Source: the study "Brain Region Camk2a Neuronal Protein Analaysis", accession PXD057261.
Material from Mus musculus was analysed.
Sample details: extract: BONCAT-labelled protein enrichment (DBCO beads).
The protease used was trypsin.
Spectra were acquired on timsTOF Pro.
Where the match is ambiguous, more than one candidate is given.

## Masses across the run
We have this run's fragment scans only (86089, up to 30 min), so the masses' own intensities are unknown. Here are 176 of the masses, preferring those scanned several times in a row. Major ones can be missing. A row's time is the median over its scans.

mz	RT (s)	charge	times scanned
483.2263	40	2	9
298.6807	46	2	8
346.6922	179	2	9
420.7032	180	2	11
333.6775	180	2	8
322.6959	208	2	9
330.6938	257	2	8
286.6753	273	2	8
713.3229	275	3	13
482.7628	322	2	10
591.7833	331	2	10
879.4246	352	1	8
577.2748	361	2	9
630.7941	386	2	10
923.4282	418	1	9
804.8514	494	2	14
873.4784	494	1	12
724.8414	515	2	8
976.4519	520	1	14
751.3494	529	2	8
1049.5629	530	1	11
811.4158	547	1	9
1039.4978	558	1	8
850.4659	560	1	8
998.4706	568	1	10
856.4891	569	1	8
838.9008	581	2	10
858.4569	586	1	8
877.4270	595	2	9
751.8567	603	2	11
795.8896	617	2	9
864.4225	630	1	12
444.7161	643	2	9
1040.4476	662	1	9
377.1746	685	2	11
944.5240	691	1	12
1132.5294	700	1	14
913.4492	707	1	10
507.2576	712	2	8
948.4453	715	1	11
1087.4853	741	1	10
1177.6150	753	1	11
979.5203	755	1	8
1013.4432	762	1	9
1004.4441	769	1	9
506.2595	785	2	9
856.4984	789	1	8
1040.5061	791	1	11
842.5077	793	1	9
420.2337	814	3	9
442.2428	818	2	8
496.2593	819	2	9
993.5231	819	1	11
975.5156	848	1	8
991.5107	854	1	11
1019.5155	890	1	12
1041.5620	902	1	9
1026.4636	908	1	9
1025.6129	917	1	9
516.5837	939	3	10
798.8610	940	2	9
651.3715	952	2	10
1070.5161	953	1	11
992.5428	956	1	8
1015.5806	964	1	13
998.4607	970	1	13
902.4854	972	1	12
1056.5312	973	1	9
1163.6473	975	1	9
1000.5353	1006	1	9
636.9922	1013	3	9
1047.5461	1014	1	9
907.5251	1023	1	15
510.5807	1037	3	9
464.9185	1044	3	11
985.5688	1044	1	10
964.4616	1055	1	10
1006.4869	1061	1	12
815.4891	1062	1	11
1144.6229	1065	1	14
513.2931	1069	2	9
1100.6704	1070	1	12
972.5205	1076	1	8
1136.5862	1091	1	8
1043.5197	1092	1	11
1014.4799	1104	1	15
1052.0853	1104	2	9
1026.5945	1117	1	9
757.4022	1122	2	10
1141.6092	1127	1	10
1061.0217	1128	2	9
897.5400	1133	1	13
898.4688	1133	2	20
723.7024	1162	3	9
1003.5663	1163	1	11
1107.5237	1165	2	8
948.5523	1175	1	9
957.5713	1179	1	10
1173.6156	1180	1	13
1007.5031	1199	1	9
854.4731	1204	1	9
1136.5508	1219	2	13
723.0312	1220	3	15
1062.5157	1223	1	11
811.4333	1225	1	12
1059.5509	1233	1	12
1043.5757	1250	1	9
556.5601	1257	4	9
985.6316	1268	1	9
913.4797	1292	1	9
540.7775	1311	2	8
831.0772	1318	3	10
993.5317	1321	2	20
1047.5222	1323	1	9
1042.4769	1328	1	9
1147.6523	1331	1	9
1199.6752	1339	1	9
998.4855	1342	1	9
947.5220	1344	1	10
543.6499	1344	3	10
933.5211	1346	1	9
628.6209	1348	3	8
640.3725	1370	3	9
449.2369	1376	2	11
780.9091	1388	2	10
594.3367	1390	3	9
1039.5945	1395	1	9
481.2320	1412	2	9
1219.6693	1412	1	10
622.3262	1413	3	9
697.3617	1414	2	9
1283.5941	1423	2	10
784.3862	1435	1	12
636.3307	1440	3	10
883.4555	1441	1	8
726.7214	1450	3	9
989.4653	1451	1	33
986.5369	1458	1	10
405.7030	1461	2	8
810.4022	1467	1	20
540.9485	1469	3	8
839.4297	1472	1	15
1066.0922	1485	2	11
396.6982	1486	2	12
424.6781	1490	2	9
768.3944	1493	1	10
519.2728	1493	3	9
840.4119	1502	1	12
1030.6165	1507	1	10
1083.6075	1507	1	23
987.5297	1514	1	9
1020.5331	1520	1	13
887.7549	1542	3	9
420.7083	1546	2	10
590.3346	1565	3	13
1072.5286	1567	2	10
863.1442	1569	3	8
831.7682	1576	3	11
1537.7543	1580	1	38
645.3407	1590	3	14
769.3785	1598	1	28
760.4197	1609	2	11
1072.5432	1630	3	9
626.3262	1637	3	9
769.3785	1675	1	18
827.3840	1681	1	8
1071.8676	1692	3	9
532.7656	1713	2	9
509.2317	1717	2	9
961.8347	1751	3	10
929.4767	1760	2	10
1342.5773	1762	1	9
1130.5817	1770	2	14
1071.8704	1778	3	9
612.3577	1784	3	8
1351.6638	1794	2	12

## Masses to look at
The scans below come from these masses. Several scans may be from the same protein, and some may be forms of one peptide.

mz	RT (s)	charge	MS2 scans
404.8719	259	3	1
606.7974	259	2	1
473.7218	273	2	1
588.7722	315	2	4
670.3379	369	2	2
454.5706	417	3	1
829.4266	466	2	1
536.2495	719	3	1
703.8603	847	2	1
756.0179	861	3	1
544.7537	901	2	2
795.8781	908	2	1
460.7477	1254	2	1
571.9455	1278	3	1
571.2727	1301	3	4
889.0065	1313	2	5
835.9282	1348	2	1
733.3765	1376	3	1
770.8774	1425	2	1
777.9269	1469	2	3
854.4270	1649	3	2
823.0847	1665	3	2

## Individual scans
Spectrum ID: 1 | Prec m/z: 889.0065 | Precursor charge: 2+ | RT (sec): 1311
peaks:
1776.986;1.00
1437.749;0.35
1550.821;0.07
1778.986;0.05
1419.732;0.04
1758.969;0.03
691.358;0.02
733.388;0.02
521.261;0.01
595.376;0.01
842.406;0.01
Matched peaks:
521.261,y5
691.358,y7
1437.749,y14
1419.732,y14-H2O
Suggested sequence: LLLPGELAK(me)HAVSEGTK [long shot, 35%]

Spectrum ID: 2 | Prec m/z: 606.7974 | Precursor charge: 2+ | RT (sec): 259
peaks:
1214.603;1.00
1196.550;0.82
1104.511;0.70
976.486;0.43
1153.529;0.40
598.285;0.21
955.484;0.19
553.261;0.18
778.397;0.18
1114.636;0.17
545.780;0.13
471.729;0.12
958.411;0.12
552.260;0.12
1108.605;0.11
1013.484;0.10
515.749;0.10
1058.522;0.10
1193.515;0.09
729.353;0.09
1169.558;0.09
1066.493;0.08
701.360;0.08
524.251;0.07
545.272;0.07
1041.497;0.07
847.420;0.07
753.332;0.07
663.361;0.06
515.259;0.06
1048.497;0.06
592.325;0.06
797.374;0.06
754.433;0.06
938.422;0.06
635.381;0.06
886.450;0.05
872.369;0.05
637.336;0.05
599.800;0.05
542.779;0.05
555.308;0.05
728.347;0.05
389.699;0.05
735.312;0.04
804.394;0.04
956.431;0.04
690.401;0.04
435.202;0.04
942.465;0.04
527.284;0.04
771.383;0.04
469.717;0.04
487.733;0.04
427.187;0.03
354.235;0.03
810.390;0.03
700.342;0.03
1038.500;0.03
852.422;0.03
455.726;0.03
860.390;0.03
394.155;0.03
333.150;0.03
Matched peaks:
435.202,y3
735.312,y6
872.369,y7
592.325,b5
663.361,b6
778.397,b7
389.699,b7 2+
938.422,b8
469.717,b8 2+
1066.493,b9
598.285,prec-NH3 2+
Suggested sequence: RALHNADC(cam)QK [very likely, 90%]

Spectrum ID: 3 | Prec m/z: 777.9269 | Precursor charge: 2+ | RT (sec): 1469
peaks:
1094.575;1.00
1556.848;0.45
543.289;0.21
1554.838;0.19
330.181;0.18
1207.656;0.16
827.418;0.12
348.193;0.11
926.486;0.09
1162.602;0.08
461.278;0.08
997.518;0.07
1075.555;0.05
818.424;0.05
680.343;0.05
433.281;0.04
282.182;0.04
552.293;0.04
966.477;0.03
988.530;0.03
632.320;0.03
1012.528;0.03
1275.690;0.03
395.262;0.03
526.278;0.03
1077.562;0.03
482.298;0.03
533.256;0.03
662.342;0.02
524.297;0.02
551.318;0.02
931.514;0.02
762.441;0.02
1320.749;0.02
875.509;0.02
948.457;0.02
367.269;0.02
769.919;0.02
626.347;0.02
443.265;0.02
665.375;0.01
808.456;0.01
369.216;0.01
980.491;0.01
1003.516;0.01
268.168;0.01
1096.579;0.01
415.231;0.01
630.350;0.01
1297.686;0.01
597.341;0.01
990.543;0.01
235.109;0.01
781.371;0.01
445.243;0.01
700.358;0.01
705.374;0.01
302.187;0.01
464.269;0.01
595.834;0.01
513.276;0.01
Matched peaks:
543.289,y5
680.343,y6
827.418,y7
926.486,y8
997.518,y9
1094.575,y10
1207.656,y11
1320.749,y12
235.109,b2
348.193,b3
461.278,b4
875.509,b8
980.491,y9-NH3
1077.562,y10-NH3
330.181,b3-H2O
443.265,b4-H2O
632.320,b12-NH3 2+
433.281,a4
1554.838,prec
268.168,int PAV
282.182,int LPA
552.293,int PAVFH
Suggested sequence: FSILPAVFHPGNQK [near certain, 99%]

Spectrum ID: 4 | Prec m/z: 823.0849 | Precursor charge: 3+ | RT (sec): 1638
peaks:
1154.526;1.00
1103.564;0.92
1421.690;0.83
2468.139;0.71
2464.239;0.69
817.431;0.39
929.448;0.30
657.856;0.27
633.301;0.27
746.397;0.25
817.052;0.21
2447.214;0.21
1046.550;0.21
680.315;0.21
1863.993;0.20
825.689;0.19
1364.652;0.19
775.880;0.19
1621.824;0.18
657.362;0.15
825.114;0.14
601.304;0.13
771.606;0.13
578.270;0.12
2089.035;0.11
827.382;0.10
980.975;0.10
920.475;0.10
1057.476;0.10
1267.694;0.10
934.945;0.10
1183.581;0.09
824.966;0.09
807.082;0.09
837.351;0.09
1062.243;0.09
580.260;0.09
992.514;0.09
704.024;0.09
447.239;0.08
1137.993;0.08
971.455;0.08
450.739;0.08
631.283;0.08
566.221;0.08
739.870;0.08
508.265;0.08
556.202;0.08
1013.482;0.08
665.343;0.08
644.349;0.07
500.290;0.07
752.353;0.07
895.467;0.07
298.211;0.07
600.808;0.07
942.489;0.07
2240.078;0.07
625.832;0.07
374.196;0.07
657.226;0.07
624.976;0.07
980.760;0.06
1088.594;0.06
Matched peaks:
508.265,y3
680.315,y5
827.382,y6
1057.476,y8
1154.526,y9
1364.652,y11
1421.690,y12
633.301,b5
746.397,b6
817.431,b7
1046.550,b9
1103.564,b10
600.808,b11 2+
657.362,b12 2+
450.739,b8-H2O 2+
1183.581,b11-NH3
2089.035,b19-H2O
Suggested sequence: RQNAYIATQGPLPETFGDFWR [very likely, 90%]

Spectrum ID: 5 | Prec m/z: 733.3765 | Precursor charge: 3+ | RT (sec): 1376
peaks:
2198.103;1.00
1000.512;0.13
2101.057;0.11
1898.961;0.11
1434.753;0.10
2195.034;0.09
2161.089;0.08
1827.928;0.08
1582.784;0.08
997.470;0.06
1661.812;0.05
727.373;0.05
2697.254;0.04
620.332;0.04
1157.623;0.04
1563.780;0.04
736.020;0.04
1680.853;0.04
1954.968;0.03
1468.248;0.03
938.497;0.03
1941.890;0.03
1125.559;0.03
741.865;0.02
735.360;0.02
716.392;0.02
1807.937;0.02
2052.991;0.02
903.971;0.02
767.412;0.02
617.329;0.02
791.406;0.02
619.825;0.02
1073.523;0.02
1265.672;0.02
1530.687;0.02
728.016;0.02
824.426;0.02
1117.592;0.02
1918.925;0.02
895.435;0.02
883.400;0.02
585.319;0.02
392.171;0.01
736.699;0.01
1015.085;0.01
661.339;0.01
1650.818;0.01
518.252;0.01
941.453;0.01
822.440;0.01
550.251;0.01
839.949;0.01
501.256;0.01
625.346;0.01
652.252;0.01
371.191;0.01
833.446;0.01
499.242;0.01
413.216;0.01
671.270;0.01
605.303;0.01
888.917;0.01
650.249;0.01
Matched peaks:
997.470,y8
499.242,y8 2+
1125.559,y9
619.825,y10 2+
741.865,y12 2+
791.406,y13 2+
1680.853,y14
1827.928,y15
1898.961,y16
1000.512,y17 2+
2101.057,y18
371.191,b4
518.252,b5
617.329,b6
716.392,b7
883.400,y7-NH3
1563.780,y13-H2O
727.373,prec-H2O 3+
2198.103,prec
Suggested sequence: PTTAFVVEDLKPNTEYAFR [near certain, 99%]

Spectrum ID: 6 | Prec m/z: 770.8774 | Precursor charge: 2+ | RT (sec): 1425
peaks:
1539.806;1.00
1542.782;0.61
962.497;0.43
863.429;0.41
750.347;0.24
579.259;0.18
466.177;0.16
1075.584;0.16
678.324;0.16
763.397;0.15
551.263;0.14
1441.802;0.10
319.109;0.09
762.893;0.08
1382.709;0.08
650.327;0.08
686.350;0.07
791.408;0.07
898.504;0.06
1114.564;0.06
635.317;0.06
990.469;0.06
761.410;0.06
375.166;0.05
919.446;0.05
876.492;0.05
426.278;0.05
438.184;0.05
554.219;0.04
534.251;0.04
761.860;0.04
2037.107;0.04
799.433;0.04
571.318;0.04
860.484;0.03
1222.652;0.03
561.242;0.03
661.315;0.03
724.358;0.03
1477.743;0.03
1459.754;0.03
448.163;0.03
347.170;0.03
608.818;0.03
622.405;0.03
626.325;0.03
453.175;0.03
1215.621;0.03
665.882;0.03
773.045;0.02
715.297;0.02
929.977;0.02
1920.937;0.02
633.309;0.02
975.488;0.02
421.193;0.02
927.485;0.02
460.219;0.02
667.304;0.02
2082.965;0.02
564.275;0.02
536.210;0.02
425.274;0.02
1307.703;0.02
Matched peaks:
564.275,y4
635.317,y5
750.347,y6
863.429,y7
962.497,y8
1075.584,y9
1222.652,y10
319.109,b3
466.177,b4
579.259,b5
678.324,b6
791.408,b7
571.318,y5-CH4SO
686.350,y6-CH4SO
799.433,y7-CH4SO
898.504,y8-CH4SO
448.163,b4-H2O
561.242,b5-H2O
438.184,a4
551.263,a5
761.860,prec-H2O 2+
421.193,int C(cam)FI
Suggested sequence: TGC(cam)FIVIDAM(ox)LER [near certain, 99%]

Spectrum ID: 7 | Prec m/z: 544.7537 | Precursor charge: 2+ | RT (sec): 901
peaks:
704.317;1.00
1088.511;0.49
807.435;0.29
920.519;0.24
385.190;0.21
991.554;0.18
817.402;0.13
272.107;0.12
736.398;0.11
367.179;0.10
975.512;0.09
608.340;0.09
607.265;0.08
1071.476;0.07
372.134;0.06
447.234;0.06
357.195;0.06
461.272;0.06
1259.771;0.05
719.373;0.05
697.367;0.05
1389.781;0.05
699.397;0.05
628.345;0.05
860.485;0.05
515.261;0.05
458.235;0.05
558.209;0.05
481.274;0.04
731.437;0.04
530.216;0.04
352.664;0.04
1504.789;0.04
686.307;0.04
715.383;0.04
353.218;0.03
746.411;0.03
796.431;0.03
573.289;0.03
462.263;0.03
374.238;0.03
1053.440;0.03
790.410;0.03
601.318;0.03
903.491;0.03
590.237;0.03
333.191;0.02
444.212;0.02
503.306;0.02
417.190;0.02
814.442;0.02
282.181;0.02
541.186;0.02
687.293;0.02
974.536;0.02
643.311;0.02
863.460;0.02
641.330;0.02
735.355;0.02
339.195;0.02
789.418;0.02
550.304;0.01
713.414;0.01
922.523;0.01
Matched peaks:
333.191,y2
447.234,y3
607.265,y4
704.317,y5
352.664,y5 2+
817.402,y6
272.107,b2
385.190,b3
590.237,y4-NH3
687.293,y5-NH3
367.179,b3-H2O
357.195,a3
372.134,int PC(cam)N
558.209,int PC(cam)NW
Suggested sequence: C(pyrocam)KIPC(cam)NWK [likely, 75%]

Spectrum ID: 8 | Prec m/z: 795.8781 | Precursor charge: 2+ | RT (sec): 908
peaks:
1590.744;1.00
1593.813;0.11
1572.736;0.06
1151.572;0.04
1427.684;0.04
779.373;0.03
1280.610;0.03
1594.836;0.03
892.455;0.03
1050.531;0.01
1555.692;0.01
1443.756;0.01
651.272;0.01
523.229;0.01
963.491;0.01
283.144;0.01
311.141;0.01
Matched peaks:
651.272,y5
779.373,y6
892.455,y7
963.491,y8
1050.531,y9
1151.572,y10
1280.610,y11
1427.684,y12
311.141,b2
283.144,a2
1590.744,prec
Suggested sequence: YFETSALKEDMTR [near certain, 99%]

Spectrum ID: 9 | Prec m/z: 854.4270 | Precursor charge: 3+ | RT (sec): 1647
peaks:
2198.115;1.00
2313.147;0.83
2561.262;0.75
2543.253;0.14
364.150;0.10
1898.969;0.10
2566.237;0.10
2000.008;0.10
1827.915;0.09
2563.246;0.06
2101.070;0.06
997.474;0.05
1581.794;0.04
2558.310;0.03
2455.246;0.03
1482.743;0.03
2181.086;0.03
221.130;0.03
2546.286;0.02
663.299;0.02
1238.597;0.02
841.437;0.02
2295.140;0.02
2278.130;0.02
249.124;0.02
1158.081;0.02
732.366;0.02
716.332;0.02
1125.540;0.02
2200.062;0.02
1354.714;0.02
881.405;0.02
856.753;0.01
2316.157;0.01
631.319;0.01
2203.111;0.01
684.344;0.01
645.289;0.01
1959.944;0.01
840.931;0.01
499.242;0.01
Against scan 5, this peptide measures about 363.15 Da heavier. Shared peaks include that scan's y8, y8 2+, y15, y16 and y18. Shifted by that mass: scan 5's b5 to 881.405 (b8 here).
Matched peaks:
997.474,y8
499.242,y8 2+
1581.794,y13
840.931,y14 2+
1827.915,y15
1898.969,y16
2000.008,y17
2101.070,y18
2198.115,y19
2313.147,y20
249.124,b2
364.150,b3
663.299,b6
881.405,b8
2181.086,y19-NH3
2295.140,y20-H2O
645.289,b6-H2O
716.332,b7-H2O
221.130,a2
2561.262,prec
841.437,y14 2+ isotope
Suggested sequence: TFDPTTAFVVEDLKPNTEYAFR [very likely, 90%]

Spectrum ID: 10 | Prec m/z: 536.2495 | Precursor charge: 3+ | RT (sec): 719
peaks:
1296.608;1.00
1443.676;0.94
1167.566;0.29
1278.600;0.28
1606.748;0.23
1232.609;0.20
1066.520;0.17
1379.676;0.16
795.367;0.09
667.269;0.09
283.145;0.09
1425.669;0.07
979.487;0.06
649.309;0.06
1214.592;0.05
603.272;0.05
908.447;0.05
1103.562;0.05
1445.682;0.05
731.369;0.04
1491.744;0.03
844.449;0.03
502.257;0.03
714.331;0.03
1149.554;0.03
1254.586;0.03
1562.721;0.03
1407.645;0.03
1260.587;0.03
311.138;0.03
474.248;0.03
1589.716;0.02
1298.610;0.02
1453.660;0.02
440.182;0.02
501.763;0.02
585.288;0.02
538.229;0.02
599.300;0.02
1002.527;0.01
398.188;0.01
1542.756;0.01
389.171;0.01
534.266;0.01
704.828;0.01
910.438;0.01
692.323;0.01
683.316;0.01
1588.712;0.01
Against scan 8, this peptide measures about 15.99 Da heavier. Recurring here: that scan's b2. Shifted by that mass: scan 8's y5 to 667.269, y6 to 795.367, y7 to 908.447, y8 to 979.487, y9 to 1066.520.
Matched peaks:
538.229,y4
667.269,y5
795.367,y6
398.188,y6 2+
908.447,y7
979.487,y8
1066.520,y9
1167.566,y10
1296.608,y11
1443.676,y12
311.138,b2
440.182,b3
603.272,y5-CH4SO
731.369,y6-CH4SO
844.449,y7-CH4SO
1002.527,y9-CH4SO
1103.562,y10-CH4SO
1149.554,y10-H2O
1232.609,y11-CH4SO
1278.600,y11-H2O
1379.676,y12-CH4SO
1425.669,y12-H2O
283.145,a2
1606.748,prec
Suggested sequence: YFETSALKEDM(ox)TR [near certain, 99%]

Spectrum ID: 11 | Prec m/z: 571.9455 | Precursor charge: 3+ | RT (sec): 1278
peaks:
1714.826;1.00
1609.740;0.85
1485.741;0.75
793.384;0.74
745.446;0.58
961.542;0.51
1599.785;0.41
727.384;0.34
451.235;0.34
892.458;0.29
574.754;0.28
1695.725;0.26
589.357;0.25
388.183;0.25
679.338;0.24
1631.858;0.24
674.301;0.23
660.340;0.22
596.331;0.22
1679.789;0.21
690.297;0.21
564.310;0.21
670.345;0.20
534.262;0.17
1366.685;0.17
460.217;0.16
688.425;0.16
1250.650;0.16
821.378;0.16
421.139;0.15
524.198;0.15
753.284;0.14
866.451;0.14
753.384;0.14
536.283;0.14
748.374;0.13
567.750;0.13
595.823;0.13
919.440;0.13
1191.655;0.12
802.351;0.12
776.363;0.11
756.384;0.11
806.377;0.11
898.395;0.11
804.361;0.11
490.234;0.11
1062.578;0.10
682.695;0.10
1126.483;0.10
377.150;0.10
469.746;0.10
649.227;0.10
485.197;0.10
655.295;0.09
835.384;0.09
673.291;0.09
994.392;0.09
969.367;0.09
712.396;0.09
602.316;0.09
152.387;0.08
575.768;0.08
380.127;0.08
Matched peaks:
451.235,y3
564.310,y4
679.338,y5
793.384,y6
892.458,y7
776.363,y6-NH3
388.183,y6-H2O 2+
804.361,b8-H2O
Suggested sequence: ATGIMNSFVNDIFER [very likely, 90%]

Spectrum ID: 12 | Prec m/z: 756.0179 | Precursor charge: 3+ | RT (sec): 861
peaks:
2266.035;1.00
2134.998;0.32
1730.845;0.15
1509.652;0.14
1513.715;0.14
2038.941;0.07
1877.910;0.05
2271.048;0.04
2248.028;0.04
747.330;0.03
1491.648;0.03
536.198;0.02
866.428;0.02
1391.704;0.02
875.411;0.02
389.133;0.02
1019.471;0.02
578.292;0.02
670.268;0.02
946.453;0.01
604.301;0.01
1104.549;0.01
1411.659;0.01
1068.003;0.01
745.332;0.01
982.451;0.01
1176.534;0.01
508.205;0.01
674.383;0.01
Matched peaks:
674.383,y6
1176.534,y10
1730.845,y15
1877.910,y16
1019.471,y17 2+
2134.998,y18
1068.003,y18 2+
389.133,b3
536.198,b4
508.205,a4
2266.035,prec
Suggested sequence: MPC(cam)FPIESKEEEDKAEQAK [very likely, 90%]

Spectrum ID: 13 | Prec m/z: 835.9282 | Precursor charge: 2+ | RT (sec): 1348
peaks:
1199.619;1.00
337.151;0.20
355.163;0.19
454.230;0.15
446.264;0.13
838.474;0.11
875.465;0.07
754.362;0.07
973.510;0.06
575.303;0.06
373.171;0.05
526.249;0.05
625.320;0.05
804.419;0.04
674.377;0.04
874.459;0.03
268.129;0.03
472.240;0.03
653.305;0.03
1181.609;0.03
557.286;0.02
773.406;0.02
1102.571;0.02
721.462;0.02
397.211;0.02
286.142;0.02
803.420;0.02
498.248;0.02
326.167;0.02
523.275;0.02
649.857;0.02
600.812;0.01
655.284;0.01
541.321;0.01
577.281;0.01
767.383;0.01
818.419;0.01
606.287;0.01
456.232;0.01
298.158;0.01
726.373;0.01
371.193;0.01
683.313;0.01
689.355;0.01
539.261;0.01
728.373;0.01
Matched peaks:
446.264,y4
575.303,y5
674.377,y6
803.420,y7
874.459,y8
973.510,y9
1102.571,y10
1199.619,y11
649.857,y12 2+
286.142,b3
373.171,b4
472.240,b5
1181.609,y11-H2O
728.373,y14-NH3 2+
268.129,b3-H2O
355.163,b4-H2O
454.230,b5-H2O
371.193,int SSVP
397.211,int PEVA
625.320,int PEVAEV
Suggested sequence: (fo)-GLSSVPEVAEVEPTTK [very likely, 85%]

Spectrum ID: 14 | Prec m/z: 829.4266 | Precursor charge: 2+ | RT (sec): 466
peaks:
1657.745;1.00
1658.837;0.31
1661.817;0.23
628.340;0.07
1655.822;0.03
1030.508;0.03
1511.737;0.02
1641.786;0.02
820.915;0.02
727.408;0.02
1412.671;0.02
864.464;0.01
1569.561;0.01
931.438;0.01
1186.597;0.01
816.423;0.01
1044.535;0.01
Matched peaks:
628.340,y7
727.408,y8
864.464,y9
1186.597,y12
931.438,b9
1030.508,b10
1412.671,b15
1511.737,b16
820.915,prec-NH3 2+
Suggested sequence: VGSLDNAHHVPGGGNVK [very likely, 90%]

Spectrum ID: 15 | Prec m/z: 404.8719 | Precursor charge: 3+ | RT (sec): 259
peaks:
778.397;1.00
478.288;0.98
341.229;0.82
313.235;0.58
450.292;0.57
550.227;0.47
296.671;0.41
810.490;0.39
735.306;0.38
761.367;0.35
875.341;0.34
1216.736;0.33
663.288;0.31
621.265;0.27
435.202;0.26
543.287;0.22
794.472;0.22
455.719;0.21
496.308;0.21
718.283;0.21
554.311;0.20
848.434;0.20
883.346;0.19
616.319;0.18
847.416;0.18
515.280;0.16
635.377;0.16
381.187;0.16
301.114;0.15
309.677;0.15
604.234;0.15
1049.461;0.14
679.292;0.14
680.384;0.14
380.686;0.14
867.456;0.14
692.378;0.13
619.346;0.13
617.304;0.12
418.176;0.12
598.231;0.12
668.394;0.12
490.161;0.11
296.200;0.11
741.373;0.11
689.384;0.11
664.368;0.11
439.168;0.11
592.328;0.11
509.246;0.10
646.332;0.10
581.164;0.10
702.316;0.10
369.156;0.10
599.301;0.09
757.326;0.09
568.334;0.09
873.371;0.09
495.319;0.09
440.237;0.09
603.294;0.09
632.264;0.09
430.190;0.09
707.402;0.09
Same neutral mass as scan 2, at another charge and at about the same time. Recurring here: scan 2's b5, b7, y3 and y6.
Matched peaks:
435.202,y3
550.227,y4
621.265,y5
735.306,y6
341.229,b3
478.288,b4
592.328,b5
296.671,b5 2+
778.397,b7
418.176,y3-NH3
604.234,y5-NH3
718.283,y6-NH3
646.332,b6-NH3
761.367,b7-NH3
381.187,b7-NH3 2+
1049.461,b9-NH3
313.235,a3
450.292,a4
301.114,int NAD
Suggested sequence: RALHNADC(cam)QK [near certain, 99%]

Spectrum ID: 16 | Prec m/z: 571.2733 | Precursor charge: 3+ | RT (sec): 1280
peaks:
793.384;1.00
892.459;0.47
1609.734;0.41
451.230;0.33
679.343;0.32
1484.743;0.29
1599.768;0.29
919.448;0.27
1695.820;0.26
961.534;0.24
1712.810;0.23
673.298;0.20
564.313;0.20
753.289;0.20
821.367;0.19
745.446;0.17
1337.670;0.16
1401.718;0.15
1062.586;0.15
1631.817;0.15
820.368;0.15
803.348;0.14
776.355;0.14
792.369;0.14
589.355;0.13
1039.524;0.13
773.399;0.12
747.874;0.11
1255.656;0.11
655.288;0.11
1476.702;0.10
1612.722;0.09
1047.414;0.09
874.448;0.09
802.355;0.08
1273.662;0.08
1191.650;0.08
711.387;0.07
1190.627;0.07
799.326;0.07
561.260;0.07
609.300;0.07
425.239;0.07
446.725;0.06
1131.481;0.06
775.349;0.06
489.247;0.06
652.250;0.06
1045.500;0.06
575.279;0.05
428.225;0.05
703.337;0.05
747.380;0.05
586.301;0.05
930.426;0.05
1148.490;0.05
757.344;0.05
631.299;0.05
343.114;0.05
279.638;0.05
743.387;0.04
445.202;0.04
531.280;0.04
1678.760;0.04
Matched peaks:
451.230,y3
564.313,y4
679.343,y5
793.384,y6
892.459,y7
446.725,y7 2+
1039.524,y8
673.298,b7
820.368,b8
919.448,b9
1148.490,b11
776.355,y6-NH3
874.448,y7-H2O
609.300,b7-CH4SO
655.288,b7-H2O
802.355,b8-H2O
803.348,b8-NH3
1131.481,b11-NH3
792.369,a8
Suggested sequence: AT(-h2o)GIM(ox)NSFVNDIFER [long shot, 20%]; ATGIM(ox)NS(-h2o)FVNDIFER [long shot, 15%]

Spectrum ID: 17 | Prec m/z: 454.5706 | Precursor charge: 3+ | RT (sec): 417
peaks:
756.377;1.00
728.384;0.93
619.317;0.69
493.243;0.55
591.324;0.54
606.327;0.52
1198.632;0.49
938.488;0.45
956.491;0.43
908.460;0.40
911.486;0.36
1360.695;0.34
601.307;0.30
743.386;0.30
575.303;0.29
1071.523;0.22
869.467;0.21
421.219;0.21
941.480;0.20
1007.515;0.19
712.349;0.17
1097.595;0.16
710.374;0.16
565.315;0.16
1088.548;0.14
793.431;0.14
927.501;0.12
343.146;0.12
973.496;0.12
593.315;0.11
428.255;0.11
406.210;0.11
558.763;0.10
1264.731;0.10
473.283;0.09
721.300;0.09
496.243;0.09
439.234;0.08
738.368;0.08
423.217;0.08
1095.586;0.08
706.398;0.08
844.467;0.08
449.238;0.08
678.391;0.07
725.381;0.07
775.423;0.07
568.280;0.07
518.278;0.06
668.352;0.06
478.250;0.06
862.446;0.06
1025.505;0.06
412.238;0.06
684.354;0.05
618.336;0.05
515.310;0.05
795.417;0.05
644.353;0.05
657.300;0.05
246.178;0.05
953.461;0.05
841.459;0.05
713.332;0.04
Matched peaks:
246.178,y2
406.210,y3
493.243,y4
606.327,y5
743.386,y6
941.480,y8
1097.595,y9
1198.632,y10
421.219,b3
518.278,b4
619.317,b5
756.377,b6
869.467,b7
956.491,b8
558.763,b9 2+
725.381,y6-H2O
601.307,b5-H2O
738.368,b6-H2O
938.488,b8-H2O
591.324,a5
728.384,a6
Suggested sequence: YTRPTHLSC(cam)VK [near certain, 99%]

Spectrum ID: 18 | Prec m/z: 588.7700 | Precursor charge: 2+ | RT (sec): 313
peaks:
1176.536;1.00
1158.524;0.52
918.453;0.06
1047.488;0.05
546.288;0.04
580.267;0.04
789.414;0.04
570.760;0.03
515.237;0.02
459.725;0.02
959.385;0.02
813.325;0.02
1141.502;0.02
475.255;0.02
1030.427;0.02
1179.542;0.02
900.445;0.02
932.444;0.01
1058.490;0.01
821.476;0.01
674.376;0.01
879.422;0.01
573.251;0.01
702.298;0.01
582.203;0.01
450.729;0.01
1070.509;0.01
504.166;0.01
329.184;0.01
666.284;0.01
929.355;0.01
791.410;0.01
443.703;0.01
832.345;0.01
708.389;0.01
Matched peaks:
475.255,y4
546.288,y5
674.376,y6
789.414,y7
918.453,y8
459.725,y8 2+
1047.488,y9
702.298,b6
959.385,b8
1030.427,b9
329.184,y3-NH3
900.445,y8-H2O
450.729,y8-H2O 2+
515.237,y9-H2O 2+
813.325,b7-H2O
580.267,prec-NH3 2+
1176.536,prec
Suggested sequence: EEEDKAEQAK [near certain, 99%]

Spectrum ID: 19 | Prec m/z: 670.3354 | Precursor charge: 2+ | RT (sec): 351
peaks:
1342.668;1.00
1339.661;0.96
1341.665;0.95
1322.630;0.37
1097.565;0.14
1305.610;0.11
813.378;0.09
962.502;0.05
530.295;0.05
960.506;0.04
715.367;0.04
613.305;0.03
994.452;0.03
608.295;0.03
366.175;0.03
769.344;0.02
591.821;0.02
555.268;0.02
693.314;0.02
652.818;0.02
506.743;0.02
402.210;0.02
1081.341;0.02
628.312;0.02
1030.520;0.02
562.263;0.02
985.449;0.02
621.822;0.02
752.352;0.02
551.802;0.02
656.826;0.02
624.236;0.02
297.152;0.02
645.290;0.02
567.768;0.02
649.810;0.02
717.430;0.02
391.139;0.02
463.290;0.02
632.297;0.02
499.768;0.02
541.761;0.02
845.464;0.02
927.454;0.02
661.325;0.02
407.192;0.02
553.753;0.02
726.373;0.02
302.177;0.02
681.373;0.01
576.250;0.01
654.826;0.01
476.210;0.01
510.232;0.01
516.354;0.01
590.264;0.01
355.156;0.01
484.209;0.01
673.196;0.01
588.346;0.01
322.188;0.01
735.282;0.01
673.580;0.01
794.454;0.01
Matched peaks:
588.346,y5
845.464,y7
960.506,y8
1097.565,y9
613.305,y10 2+
624.236,b5
994.452,b8
661.325,prec-H2O 2+
1339.661,prec
Suggested sequence: NQHDEKELQAK [very likely, 90%]

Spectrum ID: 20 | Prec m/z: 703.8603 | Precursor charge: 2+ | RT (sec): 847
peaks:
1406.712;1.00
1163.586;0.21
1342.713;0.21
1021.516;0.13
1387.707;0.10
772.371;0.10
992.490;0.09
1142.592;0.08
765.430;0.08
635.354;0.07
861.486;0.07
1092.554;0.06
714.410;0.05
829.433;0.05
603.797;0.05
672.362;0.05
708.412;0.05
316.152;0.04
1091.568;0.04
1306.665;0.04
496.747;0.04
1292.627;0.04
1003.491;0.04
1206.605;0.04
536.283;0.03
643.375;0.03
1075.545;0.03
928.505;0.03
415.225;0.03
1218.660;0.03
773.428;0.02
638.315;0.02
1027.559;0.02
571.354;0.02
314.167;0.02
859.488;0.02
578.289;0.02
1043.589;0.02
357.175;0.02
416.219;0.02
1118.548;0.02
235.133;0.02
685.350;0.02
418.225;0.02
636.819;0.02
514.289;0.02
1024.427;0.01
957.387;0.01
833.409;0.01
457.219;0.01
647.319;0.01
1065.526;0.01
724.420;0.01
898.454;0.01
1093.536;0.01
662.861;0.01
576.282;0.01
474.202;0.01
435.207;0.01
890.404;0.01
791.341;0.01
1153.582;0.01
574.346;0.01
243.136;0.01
Matched peaks:
536.283,y4
635.354,y5
829.433,y7
992.490,y8
496.747,y8 2+
1091.568,y9
1206.605,y10
603.797,y10 2+
316.152,b3
415.225,b4
578.289,b5
772.371,b7
571.354,y5-CH4SO
708.412,y6-CH4SO
928.505,y8-CH4SO
1142.592,y10-CH4SO
1406.712,prec
Suggested sequence: TVDVYGHVTLM(ox)R [near certain, 99%]

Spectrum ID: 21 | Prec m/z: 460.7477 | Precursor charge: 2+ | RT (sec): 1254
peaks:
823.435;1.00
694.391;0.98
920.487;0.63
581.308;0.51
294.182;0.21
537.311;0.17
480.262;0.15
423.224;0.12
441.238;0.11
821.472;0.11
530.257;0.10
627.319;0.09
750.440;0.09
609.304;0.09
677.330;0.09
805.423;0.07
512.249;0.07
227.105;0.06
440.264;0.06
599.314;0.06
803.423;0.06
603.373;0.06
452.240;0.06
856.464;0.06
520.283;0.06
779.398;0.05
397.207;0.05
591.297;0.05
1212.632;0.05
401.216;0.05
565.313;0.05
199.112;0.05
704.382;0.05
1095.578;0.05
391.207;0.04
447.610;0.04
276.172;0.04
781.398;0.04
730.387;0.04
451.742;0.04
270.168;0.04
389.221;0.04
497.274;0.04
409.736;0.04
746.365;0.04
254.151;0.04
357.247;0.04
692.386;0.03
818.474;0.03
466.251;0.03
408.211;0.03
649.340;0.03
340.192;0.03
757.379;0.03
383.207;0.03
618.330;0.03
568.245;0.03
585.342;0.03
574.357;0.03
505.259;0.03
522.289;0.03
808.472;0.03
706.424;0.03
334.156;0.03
Matched peaks:
294.182,y2
480.262,y3
581.308,y4
694.391,y5
823.435,y6
227.105,b2
340.192,b3
441.238,b4
627.319,b5
276.172,y2-H2O
805.423,y6-H2O
423.224,b4-H2O
609.304,b5-H2O
451.742,prec-H2O 2+
452.240,prec-NH3 2+
920.487,prec
334.156,int WF
Suggested sequence: PEITWFK [near certain, 98%]

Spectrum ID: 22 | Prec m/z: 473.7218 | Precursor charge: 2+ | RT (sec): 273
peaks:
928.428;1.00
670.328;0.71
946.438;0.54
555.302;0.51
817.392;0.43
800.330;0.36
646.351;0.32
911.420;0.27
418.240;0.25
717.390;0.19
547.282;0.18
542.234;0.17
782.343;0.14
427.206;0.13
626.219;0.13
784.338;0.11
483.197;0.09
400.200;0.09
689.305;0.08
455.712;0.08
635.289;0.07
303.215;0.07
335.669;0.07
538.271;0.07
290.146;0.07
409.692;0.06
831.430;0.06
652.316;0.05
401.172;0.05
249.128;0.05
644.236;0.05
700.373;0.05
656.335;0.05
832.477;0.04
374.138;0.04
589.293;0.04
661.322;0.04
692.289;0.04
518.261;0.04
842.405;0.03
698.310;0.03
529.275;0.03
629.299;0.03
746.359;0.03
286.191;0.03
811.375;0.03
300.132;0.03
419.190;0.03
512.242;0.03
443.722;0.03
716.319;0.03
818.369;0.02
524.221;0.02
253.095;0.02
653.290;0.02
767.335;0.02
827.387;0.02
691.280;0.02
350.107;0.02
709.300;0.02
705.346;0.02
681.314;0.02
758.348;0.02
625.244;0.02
Matched peaks:
303.215,y2
418.240,y3
555.302,y4
670.328,y5
335.669,y5 2+
817.392,y6
644.236,b5
800.330,b6
286.191,y2-NH3
538.271,y4-NH3
652.316,y5-H2O
653.290,y5-NH3
400.200,y6-H2O 2+
374.138,b3-H2O
626.219,b5-H2O
249.128,a2
946.438,prec
524.221,int DHDR
Suggested sequence: EFDHDRK [near certain, 99%]
Probably co-isolated: NNAVEDRK (2+, m/z 473.24): b3 300.132, y4 547.282, y5 646.351, y6 717.390, y7 831.430

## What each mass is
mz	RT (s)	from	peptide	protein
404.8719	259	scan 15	RALHNADC(cam)QK	Ptn
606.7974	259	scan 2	RALHNADC(cam)QK	Ptn
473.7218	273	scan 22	EFDHDRK	Map2
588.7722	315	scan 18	EEEDKAEQAK	Map2
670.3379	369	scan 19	NQHDEKELQAK	Map2
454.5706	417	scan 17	YTRPTHLSC(cam)VK	Map2
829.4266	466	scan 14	VGSLDNAHHVPGGGNVK	Map2
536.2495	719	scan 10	YFETSALKEDM(ox)TR	Map2
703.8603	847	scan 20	TVDVYGHVTLM(ox)R	Ptprs
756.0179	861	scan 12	MPC(cam)FPIESKEEEDKAEQAK	Map2
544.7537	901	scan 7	C(pyrocam)KIPC(cam)NWK (uncertain)	Ptn, if the peptide is right
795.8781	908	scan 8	YFETSALKEDMTR	Map2
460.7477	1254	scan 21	PEITWFK	Ptprs (or a close relative)
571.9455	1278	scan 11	ATGIMNSFVNDIFER	a variant or close relative of H2bc4
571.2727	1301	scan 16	AT(-h2o)GIM(ox)NSFVNDIFER (only a guess)	a variant or close relative of H2bc4, if the peptide is right
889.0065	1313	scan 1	LLLPGELAK(me)HAVSEGTK (only a guess)	H2bc4 (or a close relative), if the peptide is right
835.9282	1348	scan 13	(fo)-GLSSVPEVAEVEPTTK	Map2
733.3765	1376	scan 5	PTTAFVVEDLKPNTEYAFR	Ptprs
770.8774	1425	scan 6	TGC(cam)FIVIDAM(ox)LER	Ptprs (or a close relative)
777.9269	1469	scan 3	FSILPAVFHPGNQK	Ptprs
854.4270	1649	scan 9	TFDPTTAFVVEDLKPNTEYAFR	Ptprs
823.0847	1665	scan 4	RQNAYIATQGPLPETFGDFWR	Ptprs

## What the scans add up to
- Scans 3, 4, 5, 6, 9, 20 and 21: 7 peptides of Receptor-type tyrosine-protein phosphatase S (Ptprs, B0V2N1). These scans cover residues 164-170, 559-580, 1188-1201, 1416-1436, 1555-1567 and 1573-1584 of its 1907 residues. 2 of the peptides could also come from a close relative.
- Scans 8, 10, 12, 13, 14, 17, 18, 19 and 22: 8 peptides of Microtubule-associated protein 2 (Map2, P20357). These scans cover residues 570-582, 611-621, 757-775, 951-957, 1020-1035, 1498-1508 and 1741-1757 of its 1828 residues.